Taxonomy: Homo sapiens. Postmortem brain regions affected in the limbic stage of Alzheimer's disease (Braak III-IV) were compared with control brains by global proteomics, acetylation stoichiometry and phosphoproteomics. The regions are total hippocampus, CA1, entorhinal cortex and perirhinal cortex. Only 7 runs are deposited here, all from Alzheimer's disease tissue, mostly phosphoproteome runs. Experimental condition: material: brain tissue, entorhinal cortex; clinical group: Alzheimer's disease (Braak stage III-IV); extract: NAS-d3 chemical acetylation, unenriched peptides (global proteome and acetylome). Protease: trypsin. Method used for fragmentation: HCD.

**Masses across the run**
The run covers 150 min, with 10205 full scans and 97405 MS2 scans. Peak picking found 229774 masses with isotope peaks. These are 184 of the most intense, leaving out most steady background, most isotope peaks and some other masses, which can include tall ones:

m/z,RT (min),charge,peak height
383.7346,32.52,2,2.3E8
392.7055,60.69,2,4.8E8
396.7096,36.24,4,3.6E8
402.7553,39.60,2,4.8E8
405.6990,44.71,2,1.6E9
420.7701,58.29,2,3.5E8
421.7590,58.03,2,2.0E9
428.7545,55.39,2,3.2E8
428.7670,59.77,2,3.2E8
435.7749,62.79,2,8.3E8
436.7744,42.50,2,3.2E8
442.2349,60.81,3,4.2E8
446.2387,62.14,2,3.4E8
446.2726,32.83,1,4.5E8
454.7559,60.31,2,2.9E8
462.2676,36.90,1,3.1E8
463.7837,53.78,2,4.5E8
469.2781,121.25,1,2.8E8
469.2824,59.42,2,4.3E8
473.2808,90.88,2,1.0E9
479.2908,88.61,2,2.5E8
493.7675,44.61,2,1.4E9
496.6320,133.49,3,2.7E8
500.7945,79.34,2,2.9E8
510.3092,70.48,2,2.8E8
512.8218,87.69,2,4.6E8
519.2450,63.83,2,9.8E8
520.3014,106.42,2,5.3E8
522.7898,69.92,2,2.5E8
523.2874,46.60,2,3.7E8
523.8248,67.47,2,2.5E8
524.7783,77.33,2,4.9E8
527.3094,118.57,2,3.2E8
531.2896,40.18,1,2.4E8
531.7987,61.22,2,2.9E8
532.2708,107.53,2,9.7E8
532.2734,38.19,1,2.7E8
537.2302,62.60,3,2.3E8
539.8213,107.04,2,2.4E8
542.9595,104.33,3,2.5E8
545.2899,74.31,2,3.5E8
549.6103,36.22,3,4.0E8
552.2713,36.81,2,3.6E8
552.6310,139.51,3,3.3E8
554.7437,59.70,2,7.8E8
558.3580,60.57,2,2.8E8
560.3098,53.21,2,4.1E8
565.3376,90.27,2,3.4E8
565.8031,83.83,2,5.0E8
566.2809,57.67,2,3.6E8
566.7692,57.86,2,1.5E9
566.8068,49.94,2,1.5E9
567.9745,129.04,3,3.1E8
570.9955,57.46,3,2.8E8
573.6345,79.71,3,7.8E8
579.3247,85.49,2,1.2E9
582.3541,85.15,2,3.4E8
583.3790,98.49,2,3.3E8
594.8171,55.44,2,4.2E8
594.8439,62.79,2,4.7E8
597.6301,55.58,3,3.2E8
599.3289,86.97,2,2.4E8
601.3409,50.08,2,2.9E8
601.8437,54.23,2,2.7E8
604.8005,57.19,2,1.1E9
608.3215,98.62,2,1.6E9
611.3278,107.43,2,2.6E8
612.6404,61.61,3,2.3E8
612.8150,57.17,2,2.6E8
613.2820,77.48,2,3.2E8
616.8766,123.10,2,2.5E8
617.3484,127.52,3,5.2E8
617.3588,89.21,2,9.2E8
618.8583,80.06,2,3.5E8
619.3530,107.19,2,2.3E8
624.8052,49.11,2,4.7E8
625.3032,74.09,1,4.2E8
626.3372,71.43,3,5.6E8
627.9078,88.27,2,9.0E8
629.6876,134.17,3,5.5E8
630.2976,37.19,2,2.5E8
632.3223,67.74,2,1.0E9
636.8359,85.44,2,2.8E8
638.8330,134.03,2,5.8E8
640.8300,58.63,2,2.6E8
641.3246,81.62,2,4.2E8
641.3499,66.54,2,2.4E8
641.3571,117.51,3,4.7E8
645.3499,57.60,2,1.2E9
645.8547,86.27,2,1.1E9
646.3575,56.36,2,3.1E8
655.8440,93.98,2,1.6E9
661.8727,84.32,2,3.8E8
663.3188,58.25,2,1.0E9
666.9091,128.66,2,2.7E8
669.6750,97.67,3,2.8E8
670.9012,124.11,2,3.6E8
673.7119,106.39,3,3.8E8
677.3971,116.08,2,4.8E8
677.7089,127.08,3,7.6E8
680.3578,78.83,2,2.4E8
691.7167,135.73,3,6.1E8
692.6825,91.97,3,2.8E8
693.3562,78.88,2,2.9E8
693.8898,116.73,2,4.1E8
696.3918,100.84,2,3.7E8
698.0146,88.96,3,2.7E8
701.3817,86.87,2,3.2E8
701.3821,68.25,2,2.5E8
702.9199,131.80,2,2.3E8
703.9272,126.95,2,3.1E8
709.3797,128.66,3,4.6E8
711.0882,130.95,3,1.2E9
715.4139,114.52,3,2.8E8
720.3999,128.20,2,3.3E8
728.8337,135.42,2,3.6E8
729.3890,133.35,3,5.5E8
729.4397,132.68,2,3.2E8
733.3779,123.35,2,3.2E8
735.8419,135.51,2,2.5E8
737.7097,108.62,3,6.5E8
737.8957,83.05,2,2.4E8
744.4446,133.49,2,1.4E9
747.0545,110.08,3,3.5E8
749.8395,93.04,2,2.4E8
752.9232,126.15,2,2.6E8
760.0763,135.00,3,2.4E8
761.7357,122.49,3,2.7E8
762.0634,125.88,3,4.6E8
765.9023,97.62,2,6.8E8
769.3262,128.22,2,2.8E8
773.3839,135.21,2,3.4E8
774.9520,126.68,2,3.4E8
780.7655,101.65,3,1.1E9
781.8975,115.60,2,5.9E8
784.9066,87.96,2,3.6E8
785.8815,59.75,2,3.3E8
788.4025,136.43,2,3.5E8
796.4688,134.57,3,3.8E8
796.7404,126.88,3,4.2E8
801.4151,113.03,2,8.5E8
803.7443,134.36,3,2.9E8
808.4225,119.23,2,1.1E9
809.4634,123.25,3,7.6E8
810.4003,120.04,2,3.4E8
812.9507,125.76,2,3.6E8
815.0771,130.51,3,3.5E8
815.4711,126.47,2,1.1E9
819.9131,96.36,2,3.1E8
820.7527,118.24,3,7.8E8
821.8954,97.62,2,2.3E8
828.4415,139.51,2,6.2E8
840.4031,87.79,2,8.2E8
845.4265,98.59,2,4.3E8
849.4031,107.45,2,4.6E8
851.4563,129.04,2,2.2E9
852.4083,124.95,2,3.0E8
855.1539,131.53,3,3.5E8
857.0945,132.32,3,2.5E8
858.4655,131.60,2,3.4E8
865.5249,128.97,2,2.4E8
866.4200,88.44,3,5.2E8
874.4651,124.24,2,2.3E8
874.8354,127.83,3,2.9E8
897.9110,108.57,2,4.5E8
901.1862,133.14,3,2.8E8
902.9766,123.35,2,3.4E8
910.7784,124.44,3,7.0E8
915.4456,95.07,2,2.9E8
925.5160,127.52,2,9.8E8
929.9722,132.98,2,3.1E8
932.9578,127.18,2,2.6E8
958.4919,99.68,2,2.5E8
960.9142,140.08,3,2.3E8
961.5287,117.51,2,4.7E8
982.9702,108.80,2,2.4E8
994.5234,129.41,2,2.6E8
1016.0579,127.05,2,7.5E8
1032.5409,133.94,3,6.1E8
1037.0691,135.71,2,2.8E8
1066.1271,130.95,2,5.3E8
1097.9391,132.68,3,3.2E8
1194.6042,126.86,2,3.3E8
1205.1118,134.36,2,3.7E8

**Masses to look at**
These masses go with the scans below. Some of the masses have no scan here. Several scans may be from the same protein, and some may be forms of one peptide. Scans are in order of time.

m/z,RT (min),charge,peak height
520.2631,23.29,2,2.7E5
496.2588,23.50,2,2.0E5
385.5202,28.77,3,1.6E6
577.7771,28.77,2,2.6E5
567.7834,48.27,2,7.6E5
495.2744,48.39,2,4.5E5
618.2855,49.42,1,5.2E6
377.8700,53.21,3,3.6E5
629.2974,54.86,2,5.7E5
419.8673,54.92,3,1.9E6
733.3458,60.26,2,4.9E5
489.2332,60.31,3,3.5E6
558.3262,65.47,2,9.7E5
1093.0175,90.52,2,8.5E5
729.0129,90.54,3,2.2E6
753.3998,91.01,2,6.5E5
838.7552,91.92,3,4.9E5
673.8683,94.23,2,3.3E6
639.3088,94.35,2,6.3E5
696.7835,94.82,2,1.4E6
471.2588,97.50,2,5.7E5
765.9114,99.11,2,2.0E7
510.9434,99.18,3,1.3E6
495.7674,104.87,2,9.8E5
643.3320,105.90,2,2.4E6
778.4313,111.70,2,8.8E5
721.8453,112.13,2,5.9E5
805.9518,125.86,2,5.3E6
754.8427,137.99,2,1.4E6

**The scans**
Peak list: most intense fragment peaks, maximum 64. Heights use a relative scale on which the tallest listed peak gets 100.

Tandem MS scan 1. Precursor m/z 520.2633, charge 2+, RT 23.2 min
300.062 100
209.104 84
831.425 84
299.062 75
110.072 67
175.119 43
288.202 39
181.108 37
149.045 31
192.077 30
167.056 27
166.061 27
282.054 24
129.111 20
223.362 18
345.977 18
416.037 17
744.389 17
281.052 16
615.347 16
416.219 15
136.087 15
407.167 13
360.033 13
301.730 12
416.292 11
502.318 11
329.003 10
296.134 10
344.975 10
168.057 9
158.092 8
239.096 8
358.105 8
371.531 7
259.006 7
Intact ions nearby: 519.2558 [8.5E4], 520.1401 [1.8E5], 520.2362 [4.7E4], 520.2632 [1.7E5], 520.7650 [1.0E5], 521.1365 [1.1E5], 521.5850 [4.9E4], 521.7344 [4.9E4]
Best candidate: AHSETPEIR
Probability: 99%
From: Misshapen-like kinase 1 (MINK1, Q8N4C8)
What each peak is: 175.119 -> y(1); 288.202 -> y(2); 615.347 -> y(5); 744.389 -> y(6); 831.425 -> y(7); 416.219 -> y(7) 2+; 209.104 -> b(2); 296.134 -> b(3); 158.092 -> y(1)-NH3; 407.167 -> b(4)-H2O; 181.108 -> a(2); 110.072 -> immonium H

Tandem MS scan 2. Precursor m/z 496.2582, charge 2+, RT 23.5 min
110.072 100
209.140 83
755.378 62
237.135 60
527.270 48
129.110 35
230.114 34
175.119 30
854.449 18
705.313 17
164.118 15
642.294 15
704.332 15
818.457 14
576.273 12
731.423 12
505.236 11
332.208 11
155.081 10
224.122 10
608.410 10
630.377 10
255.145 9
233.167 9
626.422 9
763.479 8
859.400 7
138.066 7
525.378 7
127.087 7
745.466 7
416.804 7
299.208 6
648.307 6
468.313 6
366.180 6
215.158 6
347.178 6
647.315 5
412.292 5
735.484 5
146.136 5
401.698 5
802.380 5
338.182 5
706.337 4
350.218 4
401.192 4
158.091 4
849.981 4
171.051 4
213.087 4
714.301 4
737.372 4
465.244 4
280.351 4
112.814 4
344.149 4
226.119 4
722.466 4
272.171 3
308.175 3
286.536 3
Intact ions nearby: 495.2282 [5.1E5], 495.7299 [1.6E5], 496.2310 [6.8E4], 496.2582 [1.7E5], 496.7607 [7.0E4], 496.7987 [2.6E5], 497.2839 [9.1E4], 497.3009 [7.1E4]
Best candidate: HVIDHSGAR
Probability: 99%
From: Tubulin-folding cofactor B (TBCB, Q99426)
What each peak is: 175.119 -> y(1); 527.270 -> y(5); 642.294 -> y(6); 755.378 -> y(7); 854.449 -> y(8); 237.135 -> b(2); 350.218 -> b(3); 465.244 -> b(4); 158.091 -> y(1)-NH3; 737.372 -> y(7)-H2O; 332.208 -> b(3)-H2O; 224.122 -> b(4)-H2O 2+; 209.140 -> a(2); 366.180 -> int(IDH); 110.072 -> immonium H

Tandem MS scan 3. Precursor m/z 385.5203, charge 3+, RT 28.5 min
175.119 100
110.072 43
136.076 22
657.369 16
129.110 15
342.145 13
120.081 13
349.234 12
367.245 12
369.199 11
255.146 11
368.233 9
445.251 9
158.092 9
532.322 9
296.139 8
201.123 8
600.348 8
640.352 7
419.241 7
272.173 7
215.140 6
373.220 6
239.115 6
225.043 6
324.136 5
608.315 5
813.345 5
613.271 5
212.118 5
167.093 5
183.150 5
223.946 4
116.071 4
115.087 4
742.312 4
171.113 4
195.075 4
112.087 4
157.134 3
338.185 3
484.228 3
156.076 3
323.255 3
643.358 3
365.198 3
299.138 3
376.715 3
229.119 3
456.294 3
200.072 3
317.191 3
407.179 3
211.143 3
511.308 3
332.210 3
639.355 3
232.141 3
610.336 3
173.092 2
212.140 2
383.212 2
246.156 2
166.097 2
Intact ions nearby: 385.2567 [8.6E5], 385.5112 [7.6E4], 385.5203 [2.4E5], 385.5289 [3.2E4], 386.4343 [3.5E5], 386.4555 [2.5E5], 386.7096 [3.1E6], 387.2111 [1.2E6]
Best candidate: VELAEEDHGR
Probability: 99%
From: Serine/threonine-protein kinase WNK2 (WNK2, Q9Y3S1)
What each peak is: 175.119 -> y(1); 232.141 -> y(2); 369.199 -> y(3); 484.228 -> y(4); 613.271 -> y(5); 742.312 -> y(6); 813.345 -> y(7); 407.179 -> y(7) 2+; 229.119 -> b(2); 158.092 -> y(1)-NH3; 201.123 -> a(2); 110.072 -> immonium H; 112.087 -> immonium R-NH3

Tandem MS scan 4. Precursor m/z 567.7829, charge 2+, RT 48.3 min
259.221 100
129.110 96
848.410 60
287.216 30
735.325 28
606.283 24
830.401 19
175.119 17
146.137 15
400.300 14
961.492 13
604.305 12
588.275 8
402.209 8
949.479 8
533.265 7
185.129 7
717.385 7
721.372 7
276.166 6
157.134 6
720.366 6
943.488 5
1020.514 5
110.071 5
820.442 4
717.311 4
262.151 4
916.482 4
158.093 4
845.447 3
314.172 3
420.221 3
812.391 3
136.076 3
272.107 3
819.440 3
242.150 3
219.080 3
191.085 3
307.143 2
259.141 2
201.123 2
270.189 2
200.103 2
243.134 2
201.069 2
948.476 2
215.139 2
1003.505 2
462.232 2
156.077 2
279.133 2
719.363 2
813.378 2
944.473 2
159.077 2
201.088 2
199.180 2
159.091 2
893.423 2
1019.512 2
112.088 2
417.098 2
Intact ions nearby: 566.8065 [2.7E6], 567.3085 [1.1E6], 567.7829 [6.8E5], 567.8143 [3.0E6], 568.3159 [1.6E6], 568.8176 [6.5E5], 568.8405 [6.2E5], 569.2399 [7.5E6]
Best candidate: MSAQLAAAESR
Probability: 90%
From: Cortactin-binding protein 2 (CTTNBP2, Q8WZ74)
What each peak is: 175.119 -> y(1); 262.151 -> y(2); 462.232 -> y(4); 533.265 -> y(5); 604.305 -> y(6); 717.385 -> y(7); 845.447 -> y(8); 916.482 -> y(9); 1003.505 -> y(10); 219.080 -> b(2); 158.093 -> y(1)-NH3; 201.069 -> b(2)-H2O; 272.107 -> b(3)-H2O; 191.085 -> a(2); 112.088 -> immonium R-NH3

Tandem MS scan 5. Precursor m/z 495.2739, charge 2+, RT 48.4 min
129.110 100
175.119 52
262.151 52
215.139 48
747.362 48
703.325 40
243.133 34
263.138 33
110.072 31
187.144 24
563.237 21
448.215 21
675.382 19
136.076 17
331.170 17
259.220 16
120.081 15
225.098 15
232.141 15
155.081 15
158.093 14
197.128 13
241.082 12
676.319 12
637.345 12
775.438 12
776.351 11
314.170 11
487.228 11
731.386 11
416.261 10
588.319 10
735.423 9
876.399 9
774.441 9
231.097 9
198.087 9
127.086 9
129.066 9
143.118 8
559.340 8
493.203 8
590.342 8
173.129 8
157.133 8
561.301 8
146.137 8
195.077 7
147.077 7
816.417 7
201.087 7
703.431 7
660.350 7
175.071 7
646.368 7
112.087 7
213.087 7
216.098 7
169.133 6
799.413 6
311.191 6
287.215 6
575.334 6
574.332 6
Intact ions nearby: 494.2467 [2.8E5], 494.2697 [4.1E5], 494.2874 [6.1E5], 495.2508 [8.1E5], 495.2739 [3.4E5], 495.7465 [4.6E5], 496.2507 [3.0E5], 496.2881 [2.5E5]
Best candidate: NTVTQALSR
Probability: 80%
Other contenders: other - 20%
From: Cortactin-binding protein 2 (CTTNBP2, Q8WZ74), if the peptide is right
What each peak is: 175.119 -> y(1); 262.151 -> y(2); 574.332 -> y(5); 675.382 -> y(6); 774.441 -> y(7); 216.098 -> b(2); 158.093 -> y(1)-NH3; 198.087 -> b(2)-H2O; 112.087 -> immonium R-NH3

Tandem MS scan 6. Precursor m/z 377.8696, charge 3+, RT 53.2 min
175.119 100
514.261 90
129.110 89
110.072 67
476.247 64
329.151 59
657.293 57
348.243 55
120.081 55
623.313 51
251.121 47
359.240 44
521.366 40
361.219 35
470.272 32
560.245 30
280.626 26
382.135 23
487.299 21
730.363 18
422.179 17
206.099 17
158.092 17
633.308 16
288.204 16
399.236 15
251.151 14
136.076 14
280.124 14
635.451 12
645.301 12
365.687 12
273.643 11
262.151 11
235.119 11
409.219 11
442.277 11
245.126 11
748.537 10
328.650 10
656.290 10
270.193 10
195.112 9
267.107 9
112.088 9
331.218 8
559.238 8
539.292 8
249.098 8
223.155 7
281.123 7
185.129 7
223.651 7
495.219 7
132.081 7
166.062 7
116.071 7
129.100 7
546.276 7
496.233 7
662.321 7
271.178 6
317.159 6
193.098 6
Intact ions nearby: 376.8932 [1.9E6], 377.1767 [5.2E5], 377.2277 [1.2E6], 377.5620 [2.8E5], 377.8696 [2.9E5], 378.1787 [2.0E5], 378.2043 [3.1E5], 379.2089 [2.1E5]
Best candidate: RLEDMQALR
Probability: 99%
From: Misshapen-like kinase 1 (MINK1, Q8N4C8)
What each peak is: 175.119 -> y(1); 288.204 -> y(2); 359.240 -> y(3); 487.299 -> y(4); 245.126 -> y(6) 3+; 270.193 -> b(2); 399.236 -> b(3); 514.261 -> b(4); 645.301 -> b(5); 158.092 -> y(1)-NH3; 271.178 -> y(2)-NH3; 470.272 -> y(4)-NH3; 112.088 -> immonium R-NH3

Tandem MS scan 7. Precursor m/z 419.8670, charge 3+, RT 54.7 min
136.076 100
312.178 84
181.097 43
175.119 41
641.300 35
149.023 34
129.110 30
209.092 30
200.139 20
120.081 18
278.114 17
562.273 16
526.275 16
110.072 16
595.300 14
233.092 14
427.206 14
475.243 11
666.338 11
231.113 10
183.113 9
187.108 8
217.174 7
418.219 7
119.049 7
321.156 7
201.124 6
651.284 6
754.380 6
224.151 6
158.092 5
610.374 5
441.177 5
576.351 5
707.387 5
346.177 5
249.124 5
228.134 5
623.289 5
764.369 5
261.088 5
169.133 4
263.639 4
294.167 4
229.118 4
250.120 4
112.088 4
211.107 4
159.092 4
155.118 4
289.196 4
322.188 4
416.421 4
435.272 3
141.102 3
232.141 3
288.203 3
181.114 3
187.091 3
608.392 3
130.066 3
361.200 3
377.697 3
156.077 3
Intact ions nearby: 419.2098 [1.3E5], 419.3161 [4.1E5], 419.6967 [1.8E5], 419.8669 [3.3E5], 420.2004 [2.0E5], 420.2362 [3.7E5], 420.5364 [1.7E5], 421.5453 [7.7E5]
Best candidate: EPYNIDVDHR
Probability: 99%
From: Contactin-associated protein-like 2 (CNTNAP2, Q9UHC6)
What each peak is: 175.119 -> y(1); 312.178 -> y(2); 427.206 -> y(3); 526.275 -> y(4); 263.639 -> y(4) 2+; 641.300 -> y(5); 321.156 -> y(5) 2+; 754.380 -> y(6); 377.697 -> y(6) 2+; 158.092 -> y(1)-NH3; 294.167 -> y(2)-H2O; 623.289 -> y(5)-H2O; 209.092 -> b(2)-H2O; 200.139 -> int(NI-CO); 201.124 -> int(ID-CO); 228.134 -> int(NI); 229.118 -> int(ID); 250.120 -> int(YN-CO); 278.114 -> int(YN); 110.072 -> immonium H; 112.088 -> immonium R-NH3; 136.076 -> immonium Y

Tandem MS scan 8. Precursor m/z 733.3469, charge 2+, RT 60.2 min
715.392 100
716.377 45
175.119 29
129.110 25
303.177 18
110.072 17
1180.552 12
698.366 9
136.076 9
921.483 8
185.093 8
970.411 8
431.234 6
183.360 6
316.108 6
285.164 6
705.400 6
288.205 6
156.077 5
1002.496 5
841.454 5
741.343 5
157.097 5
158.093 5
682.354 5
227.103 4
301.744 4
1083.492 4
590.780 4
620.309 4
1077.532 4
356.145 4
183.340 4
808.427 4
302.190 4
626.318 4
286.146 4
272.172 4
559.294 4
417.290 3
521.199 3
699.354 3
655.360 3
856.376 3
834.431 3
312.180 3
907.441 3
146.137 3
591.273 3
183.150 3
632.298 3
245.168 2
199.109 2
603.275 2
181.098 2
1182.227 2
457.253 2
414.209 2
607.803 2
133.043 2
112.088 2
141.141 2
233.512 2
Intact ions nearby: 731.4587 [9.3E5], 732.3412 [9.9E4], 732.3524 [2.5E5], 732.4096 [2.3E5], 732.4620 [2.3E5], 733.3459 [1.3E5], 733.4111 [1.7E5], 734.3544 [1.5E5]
Best candidate: SPTPLNDDQWHR
Probability: 99%
From: Contactin-associated protein-like 2 (CNTNAP2, Q9UHC6)
What each peak is: 175.119 -> y(1); 312.180 -> y(2); 626.318 -> y(4); 741.343 -> y(5); 856.376 -> y(6); 970.411 -> y(7); 1083.492 -> y(8); 1180.552 -> y(9); 590.780 -> y(9) 2+; 185.093 -> b(2); 158.093 -> y(1)-NH3; 632.298 -> y(10)-H2O 2+; 157.097 -> a(2); 110.072 -> immonium H; 112.088 -> immonium R-NH3

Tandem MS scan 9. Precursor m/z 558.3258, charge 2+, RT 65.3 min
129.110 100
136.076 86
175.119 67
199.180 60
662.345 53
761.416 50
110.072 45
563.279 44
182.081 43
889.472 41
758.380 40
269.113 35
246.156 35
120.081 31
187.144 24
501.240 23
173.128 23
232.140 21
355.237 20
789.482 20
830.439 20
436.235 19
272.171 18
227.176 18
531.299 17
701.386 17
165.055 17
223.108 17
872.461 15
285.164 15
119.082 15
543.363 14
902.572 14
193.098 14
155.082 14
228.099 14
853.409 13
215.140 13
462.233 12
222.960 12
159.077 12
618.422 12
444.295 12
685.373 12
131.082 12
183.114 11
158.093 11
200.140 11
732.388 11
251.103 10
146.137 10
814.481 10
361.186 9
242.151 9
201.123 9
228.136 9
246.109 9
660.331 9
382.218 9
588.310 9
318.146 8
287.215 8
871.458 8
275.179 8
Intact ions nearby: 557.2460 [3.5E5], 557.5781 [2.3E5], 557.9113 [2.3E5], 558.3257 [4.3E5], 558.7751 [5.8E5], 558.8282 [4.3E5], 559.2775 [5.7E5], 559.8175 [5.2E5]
Best candidate: LIQVVTTEGR
Probability: 99%
From: Dihydropteridine reductase (QDPR, P09417)
What each peak is: 175.119 -> y(1); 232.140 -> y(2); 361.186 -> y(3); 462.233 -> y(4); 563.279 -> y(5); 662.345 -> y(6); 761.416 -> y(7); 889.472 -> y(8); 227.176 -> b(2); 355.237 -> b(3); 158.093 -> y(1)-NH3; 871.458 -> y(8)-H2O; 872.461 -> y(8)-NH3; 436.235 -> y(8)-H2O 2+; 199.180 -> a(2)

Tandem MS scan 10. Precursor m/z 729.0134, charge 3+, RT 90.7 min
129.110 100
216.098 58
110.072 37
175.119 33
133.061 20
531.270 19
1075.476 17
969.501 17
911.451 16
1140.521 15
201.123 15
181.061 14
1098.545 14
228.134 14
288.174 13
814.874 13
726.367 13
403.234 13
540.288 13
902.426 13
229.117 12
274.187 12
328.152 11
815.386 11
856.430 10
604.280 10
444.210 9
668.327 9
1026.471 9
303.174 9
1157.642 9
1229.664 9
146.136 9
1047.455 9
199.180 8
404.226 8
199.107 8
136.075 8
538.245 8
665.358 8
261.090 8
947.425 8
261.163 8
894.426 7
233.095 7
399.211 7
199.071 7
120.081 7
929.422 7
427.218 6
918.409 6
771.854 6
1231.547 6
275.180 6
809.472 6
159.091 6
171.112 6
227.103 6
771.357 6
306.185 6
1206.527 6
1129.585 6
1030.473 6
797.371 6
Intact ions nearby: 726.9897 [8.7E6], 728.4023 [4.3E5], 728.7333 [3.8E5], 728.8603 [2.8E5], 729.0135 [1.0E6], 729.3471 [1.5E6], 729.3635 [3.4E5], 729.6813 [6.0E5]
Best candidate: SQIDISSGSGLNDGQWHEVR
Probability: 99%
From: Contactin-associated protein-like 2 (CNTNAP2, Q9UHC6)
What each peak is: 175.119 -> y(1); 274.187 -> y(2); 403.234 -> y(3); 540.288 -> y(4); 726.367 -> y(5); 911.451 -> y(7); 1026.471 -> y(8); 1140.521 -> y(9); 771.357 -> y(14) 2+; 814.874 -> y(15) 2+; 216.098 -> b(2); 444.210 -> b(4); 894.426 -> y(7)-NH3; 199.071 -> b(2)-NH3; 947.425 -> b(18)-H2O 2+; 110.072 -> immonium H; 159.091 -> immonium W; 771.854 -> y(14) 2+ M+1

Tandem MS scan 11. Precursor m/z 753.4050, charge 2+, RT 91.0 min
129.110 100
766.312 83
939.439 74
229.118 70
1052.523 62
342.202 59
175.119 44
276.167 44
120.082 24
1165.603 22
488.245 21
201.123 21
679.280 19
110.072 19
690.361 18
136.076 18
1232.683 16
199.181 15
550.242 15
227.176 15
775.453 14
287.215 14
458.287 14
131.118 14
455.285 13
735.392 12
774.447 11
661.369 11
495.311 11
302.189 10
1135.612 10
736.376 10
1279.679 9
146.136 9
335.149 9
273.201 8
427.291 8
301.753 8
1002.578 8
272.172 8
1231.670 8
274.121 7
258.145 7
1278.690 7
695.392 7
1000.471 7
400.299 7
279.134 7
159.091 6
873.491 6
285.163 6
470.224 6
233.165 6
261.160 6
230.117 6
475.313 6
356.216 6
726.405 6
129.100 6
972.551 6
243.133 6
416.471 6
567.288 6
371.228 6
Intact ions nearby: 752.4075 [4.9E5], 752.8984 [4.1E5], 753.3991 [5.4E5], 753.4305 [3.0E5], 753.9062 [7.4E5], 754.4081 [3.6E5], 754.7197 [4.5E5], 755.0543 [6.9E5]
Best candidate: no peptide assigned

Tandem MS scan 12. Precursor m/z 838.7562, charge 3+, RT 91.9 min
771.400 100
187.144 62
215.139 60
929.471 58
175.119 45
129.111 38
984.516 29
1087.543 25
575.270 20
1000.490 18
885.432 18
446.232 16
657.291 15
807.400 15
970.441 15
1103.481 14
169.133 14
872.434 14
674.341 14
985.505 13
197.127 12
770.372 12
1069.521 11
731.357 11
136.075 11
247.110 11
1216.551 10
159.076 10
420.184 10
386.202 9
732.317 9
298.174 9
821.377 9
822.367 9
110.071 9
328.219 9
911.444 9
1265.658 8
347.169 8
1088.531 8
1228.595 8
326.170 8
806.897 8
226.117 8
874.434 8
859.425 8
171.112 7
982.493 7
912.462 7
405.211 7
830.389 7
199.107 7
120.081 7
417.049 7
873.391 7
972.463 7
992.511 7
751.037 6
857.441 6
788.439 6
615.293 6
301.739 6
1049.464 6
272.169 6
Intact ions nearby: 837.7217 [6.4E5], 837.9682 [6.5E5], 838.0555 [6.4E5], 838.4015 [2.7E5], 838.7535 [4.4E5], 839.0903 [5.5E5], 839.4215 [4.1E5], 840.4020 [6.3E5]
Best candidate: TLLYQEHVPTSSASAGTPVEVGDR
Probability: 99%
From: Serine/threonine-protein kinase WNK2 (WNK2, Q9Y3S1)
What each peak is: 175.119 -> y(1); 347.169 -> y(3); 446.232 -> y(4); 575.270 -> y(5); 674.341 -> y(6); 771.400 -> y(7); 386.202 -> y(7) 2+; 872.434 -> y(8); 929.471 -> y(9); 1000.490 -> y(10); 1087.543 -> y(11); 215.139 -> b(2); 328.219 -> b(3); 885.432 -> b(7); 984.516 -> b(8); 911.444 -> y(9)-H2O; 982.493 -> y(10)-H2O; 1069.521 -> y(11)-H2O; 1228.595 -> y(13)-NH3; 806.897 -> y(17)-NH3 2+; 197.127 -> b(2)-H2O; 731.357 -> b(6)-NH3; 912.462 -> b(18)-NH3 2+; 187.144 -> a(2); 159.076 -> int(SA); 171.112 -> int(PT-CO); 199.107 -> int(PT); 298.174 -> int(VPT); 326.170 -> int(PVE); 405.211 -> int(LYQ); 110.071 -> immonium H; 136.075 -> immonium Y

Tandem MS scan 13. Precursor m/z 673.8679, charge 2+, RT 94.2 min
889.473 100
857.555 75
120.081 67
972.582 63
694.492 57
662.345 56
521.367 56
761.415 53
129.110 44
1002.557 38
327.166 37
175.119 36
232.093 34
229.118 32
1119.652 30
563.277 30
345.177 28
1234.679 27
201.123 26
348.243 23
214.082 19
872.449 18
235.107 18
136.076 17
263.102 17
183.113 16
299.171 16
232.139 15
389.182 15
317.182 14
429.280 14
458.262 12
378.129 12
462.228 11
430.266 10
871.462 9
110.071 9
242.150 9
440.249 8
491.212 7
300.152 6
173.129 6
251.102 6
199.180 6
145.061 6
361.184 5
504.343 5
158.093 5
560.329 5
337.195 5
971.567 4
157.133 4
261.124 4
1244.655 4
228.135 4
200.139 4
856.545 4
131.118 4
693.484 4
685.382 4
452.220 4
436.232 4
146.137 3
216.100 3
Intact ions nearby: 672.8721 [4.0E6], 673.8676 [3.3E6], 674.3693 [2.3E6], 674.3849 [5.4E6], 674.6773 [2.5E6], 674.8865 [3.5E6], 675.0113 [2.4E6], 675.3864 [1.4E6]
Compared with scan 9, the neutral mass is about 231.08 Da heavier. Recurring here: that scan's y(1), y(2), y(3), y(4), y(5), y(6), y(7) and y(8). Moved by the same mass: that scan's b(2) to 458.262 (b(5) here).
Best candidate: SGSLIQVVTTEGR
Probability: 99%
From: Dihydropteridine reductase (QDPR, P09417)
What each peak is: 175.119 -> y(1); 232.139 -> y(2); 361.184 -> y(3); 462.228 -> y(4); 563.277 -> y(5); 662.345 -> y(6); 761.415 -> y(7); 889.473 -> y(8); 1002.557 -> y(9); 145.061 -> b(2); 232.093 -> b(3); 345.177 -> b(4); 458.262 -> b(5); 685.382 -> b(7); 158.093 -> y(1)-NH3; 871.462 -> y(8)-H2O; 872.449 -> y(8)-NH3; 436.232 -> y(8)-H2O 2+; 214.082 -> b(3)-H2O; 327.166 -> b(4)-H2O; 440.249 -> b(5)-H2O; 317.182 -> a(4); 430.266 -> a(5); 173.129 -> int(SL-CO); 183.113 -> int(SL-H2O); 200.139 -> int(QV-CO); 201.123 -> int(SL); 228.135 -> int(QV); 242.150 -> int(IQ)

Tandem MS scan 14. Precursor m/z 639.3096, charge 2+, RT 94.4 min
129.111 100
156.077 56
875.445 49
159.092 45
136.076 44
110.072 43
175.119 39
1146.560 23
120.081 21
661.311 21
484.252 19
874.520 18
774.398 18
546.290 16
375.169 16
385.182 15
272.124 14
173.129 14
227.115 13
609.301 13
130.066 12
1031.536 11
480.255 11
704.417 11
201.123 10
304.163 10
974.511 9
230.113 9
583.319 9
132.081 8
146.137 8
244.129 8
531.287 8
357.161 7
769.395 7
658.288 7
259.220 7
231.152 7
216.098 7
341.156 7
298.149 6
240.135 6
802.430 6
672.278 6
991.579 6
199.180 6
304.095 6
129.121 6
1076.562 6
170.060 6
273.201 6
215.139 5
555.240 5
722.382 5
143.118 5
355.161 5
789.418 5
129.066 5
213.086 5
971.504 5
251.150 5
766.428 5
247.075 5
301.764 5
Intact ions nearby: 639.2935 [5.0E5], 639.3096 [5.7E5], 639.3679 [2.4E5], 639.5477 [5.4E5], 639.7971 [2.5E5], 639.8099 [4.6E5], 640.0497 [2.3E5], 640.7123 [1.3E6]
Best candidate: MN[Deamidated]GVTLDLEER
Probability: 99%
From: Contactin-associated protein-like 2 (CNTNAP2, Q9UHC6)
What each peak is: 175.119 -> y(1); 304.163 -> y(2); 546.290 -> y(4); 661.311 -> y(5); 774.398 -> y(6); 875.445 -> y(7); 974.511 -> y(8); 1031.536 -> y(9); 1146.560 -> y(10); 247.075 -> b(2); 304.095 -> b(3); 272.124 -> int(N[Deamidated]GV)

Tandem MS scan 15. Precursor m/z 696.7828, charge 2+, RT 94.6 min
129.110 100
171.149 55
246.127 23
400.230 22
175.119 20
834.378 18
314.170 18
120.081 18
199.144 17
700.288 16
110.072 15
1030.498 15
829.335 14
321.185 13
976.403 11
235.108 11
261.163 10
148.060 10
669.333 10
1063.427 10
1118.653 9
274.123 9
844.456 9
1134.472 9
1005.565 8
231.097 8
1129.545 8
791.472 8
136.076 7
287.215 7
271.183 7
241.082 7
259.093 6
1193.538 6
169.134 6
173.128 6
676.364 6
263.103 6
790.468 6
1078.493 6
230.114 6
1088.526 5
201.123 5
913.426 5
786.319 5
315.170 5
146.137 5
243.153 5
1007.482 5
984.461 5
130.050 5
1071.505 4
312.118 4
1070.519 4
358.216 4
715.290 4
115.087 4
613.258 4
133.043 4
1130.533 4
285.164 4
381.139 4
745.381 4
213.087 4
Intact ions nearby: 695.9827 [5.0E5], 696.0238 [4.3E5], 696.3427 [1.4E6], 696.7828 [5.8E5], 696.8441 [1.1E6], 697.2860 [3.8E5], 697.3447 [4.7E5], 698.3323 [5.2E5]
Best candidate: EEASFESC[Carbamidomethyl]FMR
Probability: 99%
From: Synaptotagmin-12 (SYT12, Q8IV01)
What each peak is: 175.119 -> y(1); 613.258 -> y(4); 700.288 -> y(5); 829.335 -> y(6); 976.403 -> y(7); 1063.427 -> y(8); 1134.472 -> y(9); 259.093 -> b(2); 241.082 -> b(2)-H2O; 312.118 -> b(3)-H2O; 231.097 -> a(2); 120.081 -> immonium F; 133.043 -> immonium C(cam)

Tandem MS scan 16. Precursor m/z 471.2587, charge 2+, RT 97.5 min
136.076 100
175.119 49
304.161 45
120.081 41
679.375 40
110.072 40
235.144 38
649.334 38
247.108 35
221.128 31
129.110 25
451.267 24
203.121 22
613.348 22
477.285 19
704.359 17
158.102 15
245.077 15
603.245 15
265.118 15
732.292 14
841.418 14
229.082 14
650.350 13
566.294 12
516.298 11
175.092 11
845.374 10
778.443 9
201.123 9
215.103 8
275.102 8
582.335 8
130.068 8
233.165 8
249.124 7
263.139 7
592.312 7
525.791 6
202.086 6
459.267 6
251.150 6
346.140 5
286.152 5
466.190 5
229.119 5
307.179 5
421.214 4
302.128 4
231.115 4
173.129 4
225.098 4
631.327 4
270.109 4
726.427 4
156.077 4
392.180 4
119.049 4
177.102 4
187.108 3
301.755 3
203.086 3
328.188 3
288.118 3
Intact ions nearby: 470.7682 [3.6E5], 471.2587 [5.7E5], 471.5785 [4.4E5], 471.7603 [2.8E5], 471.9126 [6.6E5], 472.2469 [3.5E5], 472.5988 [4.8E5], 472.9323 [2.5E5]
Best candidate: YVLDYLR
Probability: 99%
From: BTB/POZ domain-containing protein KCTD8 (KCTD8, Q6ZWB6)
What each peak is: 175.119 -> y(1); 451.267 -> y(3); 566.294 -> y(4); 679.375 -> y(5); 778.443 -> y(6); 263.139 -> b(2); 235.144 -> a(2); 328.188 -> int(VLD); 392.180 -> int(LDY); 136.076 -> immonium Y

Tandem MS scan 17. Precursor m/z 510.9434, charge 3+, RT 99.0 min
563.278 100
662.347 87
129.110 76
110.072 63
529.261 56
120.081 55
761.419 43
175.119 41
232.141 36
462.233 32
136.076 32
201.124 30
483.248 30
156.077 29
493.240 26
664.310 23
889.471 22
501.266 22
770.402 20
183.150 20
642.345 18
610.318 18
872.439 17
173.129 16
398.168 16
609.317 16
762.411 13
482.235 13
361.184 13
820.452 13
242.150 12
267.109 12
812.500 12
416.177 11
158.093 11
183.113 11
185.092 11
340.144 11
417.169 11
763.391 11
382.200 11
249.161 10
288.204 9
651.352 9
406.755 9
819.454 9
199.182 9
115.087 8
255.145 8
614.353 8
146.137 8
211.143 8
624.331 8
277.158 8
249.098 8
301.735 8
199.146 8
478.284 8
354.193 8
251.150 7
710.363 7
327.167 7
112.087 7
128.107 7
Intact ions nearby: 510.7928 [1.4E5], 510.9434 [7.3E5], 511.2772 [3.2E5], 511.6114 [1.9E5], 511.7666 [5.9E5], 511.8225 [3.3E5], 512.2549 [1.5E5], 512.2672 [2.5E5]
Against scan 13, the neutral mass is about 184.09 Da heavier. Shared peaks include scan 13's y(1), y(2), y(3), y(4), y(5), y(6), y(7) and y(8). Shifted by that mass: that scan's b(3) to 416.177 (b(5) here), b(4) to 529.261 (b(6) here), b(5) to 642.345 (b(7) here).
Best candidate: PSSGSLIQVVTTEGR
Probability: 99%
From: Dihydropteridine reductase (QDPR, P09417)
What each peak is: 175.119 -> y(1); 232.141 -> y(2); 361.184 -> y(3); 462.233 -> y(4); 563.278 -> y(5); 662.347 -> y(6); 761.419 -> y(7); 889.471 -> y(8); 185.092 -> b(2); 416.177 -> b(5); 529.261 -> b(6); 642.345 -> b(7); 770.402 -> b(8); 158.093 -> y(1)-NH3; 872.439 -> y(8)-NH3; 398.168 -> b(5)-H2O; 624.331 -> b(7)-H2O; 501.266 -> a(6); 614.353 -> a(7); 173.129 -> int(SL-CO); 183.113 -> int(SL-H2O); 199.146 -> int(VV); 201.124 -> int(SL); 242.150 -> int(IQ); 112.087 -> immonium R-NH3

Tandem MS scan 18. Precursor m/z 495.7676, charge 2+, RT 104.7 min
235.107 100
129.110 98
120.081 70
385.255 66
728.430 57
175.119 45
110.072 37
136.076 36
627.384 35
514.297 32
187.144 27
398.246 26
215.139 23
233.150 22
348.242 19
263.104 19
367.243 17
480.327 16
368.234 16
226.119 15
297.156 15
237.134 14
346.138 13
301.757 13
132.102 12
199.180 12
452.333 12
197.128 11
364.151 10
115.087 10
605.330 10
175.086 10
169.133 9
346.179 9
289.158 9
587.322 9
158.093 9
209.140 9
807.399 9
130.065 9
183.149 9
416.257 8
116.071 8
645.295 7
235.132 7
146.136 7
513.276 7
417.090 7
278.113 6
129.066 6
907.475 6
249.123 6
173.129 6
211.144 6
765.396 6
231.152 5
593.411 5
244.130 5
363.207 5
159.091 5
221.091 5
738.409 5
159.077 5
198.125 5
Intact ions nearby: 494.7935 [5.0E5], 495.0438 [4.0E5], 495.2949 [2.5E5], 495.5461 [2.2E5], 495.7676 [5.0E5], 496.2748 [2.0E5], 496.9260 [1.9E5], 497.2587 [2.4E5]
Best candidate: DFTLEPLR
Probability: 99%
From: Serine/threonine-protein kinase WNK2 (WNK2, Q9Y3S1)
What each peak is: 175.119 -> y(1); 385.255 -> y(3); 514.297 -> y(4); 627.384 -> y(5); 728.430 -> y(6); 263.104 -> b(2); 364.151 -> b(3); 158.093 -> y(1)-NH3; 367.243 -> y(3)-H2O; 346.138 -> b(3)-H2O; 235.107 -> a(2); 183.149 -> int(PL-CO); 187.144 -> int(TL-CO); 197.128 -> int(TL-H2O); 211.144 -> int(PL); 215.139 -> int(TL); 249.123 -> int(FT); 120.081 -> immonium F

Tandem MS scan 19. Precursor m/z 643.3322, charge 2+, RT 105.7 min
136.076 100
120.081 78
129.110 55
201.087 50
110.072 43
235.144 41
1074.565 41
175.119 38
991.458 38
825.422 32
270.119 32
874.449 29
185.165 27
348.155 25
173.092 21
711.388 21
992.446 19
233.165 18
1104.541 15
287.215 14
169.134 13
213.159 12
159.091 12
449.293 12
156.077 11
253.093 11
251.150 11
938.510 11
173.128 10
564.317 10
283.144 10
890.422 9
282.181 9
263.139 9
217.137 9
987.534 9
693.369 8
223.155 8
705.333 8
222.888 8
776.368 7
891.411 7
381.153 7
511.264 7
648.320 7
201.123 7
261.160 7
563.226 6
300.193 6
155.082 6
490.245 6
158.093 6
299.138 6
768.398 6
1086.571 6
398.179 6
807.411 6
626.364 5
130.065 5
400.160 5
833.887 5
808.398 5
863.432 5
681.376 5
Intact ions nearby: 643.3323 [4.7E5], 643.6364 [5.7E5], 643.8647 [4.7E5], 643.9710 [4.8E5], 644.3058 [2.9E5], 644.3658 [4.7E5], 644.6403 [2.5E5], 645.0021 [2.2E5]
Best candidate: AEFLGSGLLQHN
Probability: 99%
From: Long-chain-fatty-acid--CoA ligase 6 (ACSL6, Q9UKU0)
What each peak is: 270.119 -> y(2); 398.179 -> y(3); 511.264 -> y(4); 681.376 -> y(6); 768.398 -> y(7); 825.422 -> y(8); 938.510 -> y(9); 201.087 -> b(2); 348.155 -> b(3); 253.093 -> y(2)-NH3; 381.153 -> y(3)-NH3; 807.411 -> y(8)-H2O; 808.398 -> y(8)-NH3; 173.092 -> a(2); 110.072 -> immonium H; 120.081 -> immonium F

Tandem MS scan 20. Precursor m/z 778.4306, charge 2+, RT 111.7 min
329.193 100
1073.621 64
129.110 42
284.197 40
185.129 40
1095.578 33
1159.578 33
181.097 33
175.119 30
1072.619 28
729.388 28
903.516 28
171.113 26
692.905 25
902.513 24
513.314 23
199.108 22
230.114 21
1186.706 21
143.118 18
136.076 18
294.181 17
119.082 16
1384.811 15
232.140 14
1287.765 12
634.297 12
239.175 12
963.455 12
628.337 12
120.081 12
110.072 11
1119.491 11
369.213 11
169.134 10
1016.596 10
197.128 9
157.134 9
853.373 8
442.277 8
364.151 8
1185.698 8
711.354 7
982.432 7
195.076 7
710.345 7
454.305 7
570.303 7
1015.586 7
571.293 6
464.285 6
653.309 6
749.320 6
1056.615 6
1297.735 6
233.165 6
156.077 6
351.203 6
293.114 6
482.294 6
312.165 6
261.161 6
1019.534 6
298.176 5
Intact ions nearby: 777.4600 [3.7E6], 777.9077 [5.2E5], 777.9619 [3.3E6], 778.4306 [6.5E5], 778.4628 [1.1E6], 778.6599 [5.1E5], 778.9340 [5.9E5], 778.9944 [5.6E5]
Best candidate: IAVLPVTLDTPM[Oxidation]NR
Probability: 80%
Other contenders: IAVLPVTLDTP[Oxidation]MNR - 20%
From: Dihydropteridine reductase (QDPR, P09417)
What each peak is, assuming the first: 175.119 -> y(1); 634.297 -> y(5); 749.320 -> y(6); 963.455 -> y(8); 1159.578 -> y(10); 185.129 -> b(2); 284.197 -> b(3); 570.303 -> y(5)-CH4SO; 1095.578 -> y(10)-CH4SO; 157.134 -> a(2)

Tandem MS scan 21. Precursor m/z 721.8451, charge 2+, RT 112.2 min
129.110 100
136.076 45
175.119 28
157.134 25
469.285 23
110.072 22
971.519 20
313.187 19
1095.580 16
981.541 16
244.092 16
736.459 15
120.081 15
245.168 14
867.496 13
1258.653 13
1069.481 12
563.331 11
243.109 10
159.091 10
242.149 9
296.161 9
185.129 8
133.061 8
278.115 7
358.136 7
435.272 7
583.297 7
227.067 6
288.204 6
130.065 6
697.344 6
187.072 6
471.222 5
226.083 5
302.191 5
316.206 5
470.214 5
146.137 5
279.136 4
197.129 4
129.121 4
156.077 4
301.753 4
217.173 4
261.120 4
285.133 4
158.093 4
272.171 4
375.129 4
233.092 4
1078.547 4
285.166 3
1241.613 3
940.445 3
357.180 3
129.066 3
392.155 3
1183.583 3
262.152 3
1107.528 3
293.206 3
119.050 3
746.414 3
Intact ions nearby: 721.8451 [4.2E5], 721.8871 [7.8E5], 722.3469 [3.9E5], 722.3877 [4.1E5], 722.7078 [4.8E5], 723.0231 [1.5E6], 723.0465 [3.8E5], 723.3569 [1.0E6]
Best candidate: HFNALGGWGELQN
Probability: 95%
From: Leukotriene A-4 hydrolase (LTA4H, P09960)
What each peak is: 133.061 -> y(1); 261.120 -> y(2); 285.133 -> b(2); 470.214 -> b(4); 583.297 -> b(5); 697.344 -> b(7); 940.445 -> b(9); 1069.481 -> b(10); 243.109 -> y(2)-H2O; 244.092 -> y(2)-NH3; 357.180 -> y(3)-NH3; 110.072 -> immonium H; 120.081 -> immonium F; 159.091 -> immonium W

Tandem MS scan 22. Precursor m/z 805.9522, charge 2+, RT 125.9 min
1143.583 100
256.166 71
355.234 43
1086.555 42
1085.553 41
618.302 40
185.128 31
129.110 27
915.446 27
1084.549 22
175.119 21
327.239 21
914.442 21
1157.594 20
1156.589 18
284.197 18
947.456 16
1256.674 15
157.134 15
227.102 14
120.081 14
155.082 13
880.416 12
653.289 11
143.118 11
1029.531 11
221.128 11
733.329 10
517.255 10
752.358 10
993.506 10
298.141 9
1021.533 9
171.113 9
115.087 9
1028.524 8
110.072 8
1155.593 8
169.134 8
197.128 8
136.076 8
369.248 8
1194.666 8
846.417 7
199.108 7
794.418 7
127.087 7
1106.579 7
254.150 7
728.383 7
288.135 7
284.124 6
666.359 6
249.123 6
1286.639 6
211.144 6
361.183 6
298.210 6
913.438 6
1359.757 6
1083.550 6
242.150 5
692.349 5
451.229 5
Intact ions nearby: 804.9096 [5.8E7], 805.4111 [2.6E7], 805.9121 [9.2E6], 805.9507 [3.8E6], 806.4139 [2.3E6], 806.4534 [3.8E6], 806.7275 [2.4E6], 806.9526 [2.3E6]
Best candidate: AIAVLPVTLDTPMNR
Probability: 99%
From: Dihydropteridine reductase (QDPR, P09417)
What each peak is: 175.119 -> y(1); 517.255 -> y(4); 618.302 -> y(5); 733.329 -> y(6); 846.417 -> y(7); 947.456 -> y(8); 1143.583 -> y(10); 1256.674 -> y(11); 185.128 -> b(2); 256.166 -> b(3); 355.234 -> b(4); 1028.524 -> y(9)-H2O; 157.134 -> a(2); 327.239 -> a(4); 284.197 -> int(IAV)

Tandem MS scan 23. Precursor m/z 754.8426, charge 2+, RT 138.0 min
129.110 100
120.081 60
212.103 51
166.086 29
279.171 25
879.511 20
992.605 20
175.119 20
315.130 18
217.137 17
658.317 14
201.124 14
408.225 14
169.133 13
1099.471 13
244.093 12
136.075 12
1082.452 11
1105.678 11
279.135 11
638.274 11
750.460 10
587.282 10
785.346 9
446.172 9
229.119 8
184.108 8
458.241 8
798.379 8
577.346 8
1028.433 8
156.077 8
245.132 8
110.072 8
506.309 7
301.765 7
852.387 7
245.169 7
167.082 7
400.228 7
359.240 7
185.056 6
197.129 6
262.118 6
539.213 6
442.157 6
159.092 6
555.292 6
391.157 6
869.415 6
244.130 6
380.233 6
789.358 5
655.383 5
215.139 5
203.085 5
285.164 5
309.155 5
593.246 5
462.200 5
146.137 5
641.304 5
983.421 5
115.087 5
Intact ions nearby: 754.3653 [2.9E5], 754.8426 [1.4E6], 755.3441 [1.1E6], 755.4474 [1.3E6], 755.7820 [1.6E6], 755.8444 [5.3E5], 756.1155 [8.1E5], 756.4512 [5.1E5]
Best candidate: DDPNPVFNEAMIF
Probability: 99%
From: Synaptotagmin-12 (SYT12, Q8IV01)
What each peak is: 166.086 -> y(1); 279.171 -> y(2); 442.157 -> b(4); 539.213 -> b(5); 638.274 -> b(6); 785.346 -> b(7); 1028.433 -> b(9); 1099.471 -> b(10); 1082.452 -> b(10)-NH3; 309.155 -> int(PNP); 315.130 -> int(NEA); 408.225 -> int(PNPV); 446.172 -> int(NEAM); 458.241 -> int(NPVF); 462.200 -> int(FNEA); 555.292 -> int(PNPVF); 587.282 -> int(PVFNE); 658.317 -> int(PVFNEA); 120.081 -> immonium F

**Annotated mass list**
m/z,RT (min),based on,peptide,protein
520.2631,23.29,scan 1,AHSETPEIR,MINK1
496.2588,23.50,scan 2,HVIDHSGAR,TBCB
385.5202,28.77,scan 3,VELAEEDHGR,WNK2
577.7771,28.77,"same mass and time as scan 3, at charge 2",VELAEEDHGR,WNK2
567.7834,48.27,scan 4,MSAQLAAAESR,CTTNBP2
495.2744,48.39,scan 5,NTVTQALSR (uncertain),"CTTNBP2, if the peptide is right"
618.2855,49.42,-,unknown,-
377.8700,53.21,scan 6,RLEDMQALR,MINK1
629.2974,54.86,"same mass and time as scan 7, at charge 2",EPYNIDVDHR,CNTNAP2
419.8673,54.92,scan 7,EPYNIDVDHR,CNTNAP2
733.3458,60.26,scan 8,SPTPLNDDQWHR,CNTNAP2
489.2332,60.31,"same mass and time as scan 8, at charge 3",SPTPLNDDQWHR,CNTNAP2
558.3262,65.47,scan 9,LIQVVTTEGR,QDPR
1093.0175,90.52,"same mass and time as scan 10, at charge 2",SQIDISSGSGLNDGQWHEVR,CNTNAP2
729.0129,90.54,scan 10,SQIDISSGSGLNDGQWHEVR,CNTNAP2
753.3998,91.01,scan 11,unknown,-
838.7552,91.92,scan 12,TLLYQEHVPTSSASAGTPVEVGDR,WNK2
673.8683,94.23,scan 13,SGSLIQVVTTEGR,QDPR
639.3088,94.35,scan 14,MN[Deamidated]GVTLDLEER,CNTNAP2
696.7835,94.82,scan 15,EEASFESC[Carbamidomethyl]FMR,SYT12
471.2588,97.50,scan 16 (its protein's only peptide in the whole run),YVLDYLR,KCTD8 (rests on one peptide)
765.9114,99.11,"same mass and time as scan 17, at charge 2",PSSGSLIQVVTTEGR,QDPR
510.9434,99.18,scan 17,PSSGSLIQVVTTEGR,QDPR
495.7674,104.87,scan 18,DFTLEPLR,WNK2
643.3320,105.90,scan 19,AEFLGSGLLQHN,ACSL6
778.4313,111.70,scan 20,IAVLPVTLDTPM[Oxidation]NR (site uncertain),QDPR
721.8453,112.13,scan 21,HFNALGGWGELQN,LTA4H
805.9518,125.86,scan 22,AIAVLPVTLDTPMNR,QDPR
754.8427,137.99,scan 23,DDPNPVFNEAMIF,SYT12

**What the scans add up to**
- Scans 1 and 6: 2 peptides of Misshapen-like kinase 1 (MINK1, Q8N4C8). These scans cover residues 429-437 and 1004-1012 of its 1332 residues.
- Scans 3, 12 and 18: 3 peptides of Serine/threonine-protein kinase WNK2 (WNK2, Q9Y3S1). These scans cover residues 461-470 and 1595-1626 of its 2297 residues.
- Scans 7, 8, 10 and 14: 4 peptides of Contactin-associated protein-like 2 (CNTNAP2, Q9UHC6). These scans cover residues 443-462, 873-884, 942-952 and 1096-1105 of its 1331 residues.
- Scans 9, 13, 17, 20 and 22: 5 peptides of Dihydropteridine reductase (QDPR, P09417). These scans cover residues 177-191 and 222-236 of its 244 residues.
- Scans 15 and 23: 2 peptides of Synaptotagmin-12 (SYT12, Q8IV01). These scans cover residues 183-193 and 344-356 of its 421 residues.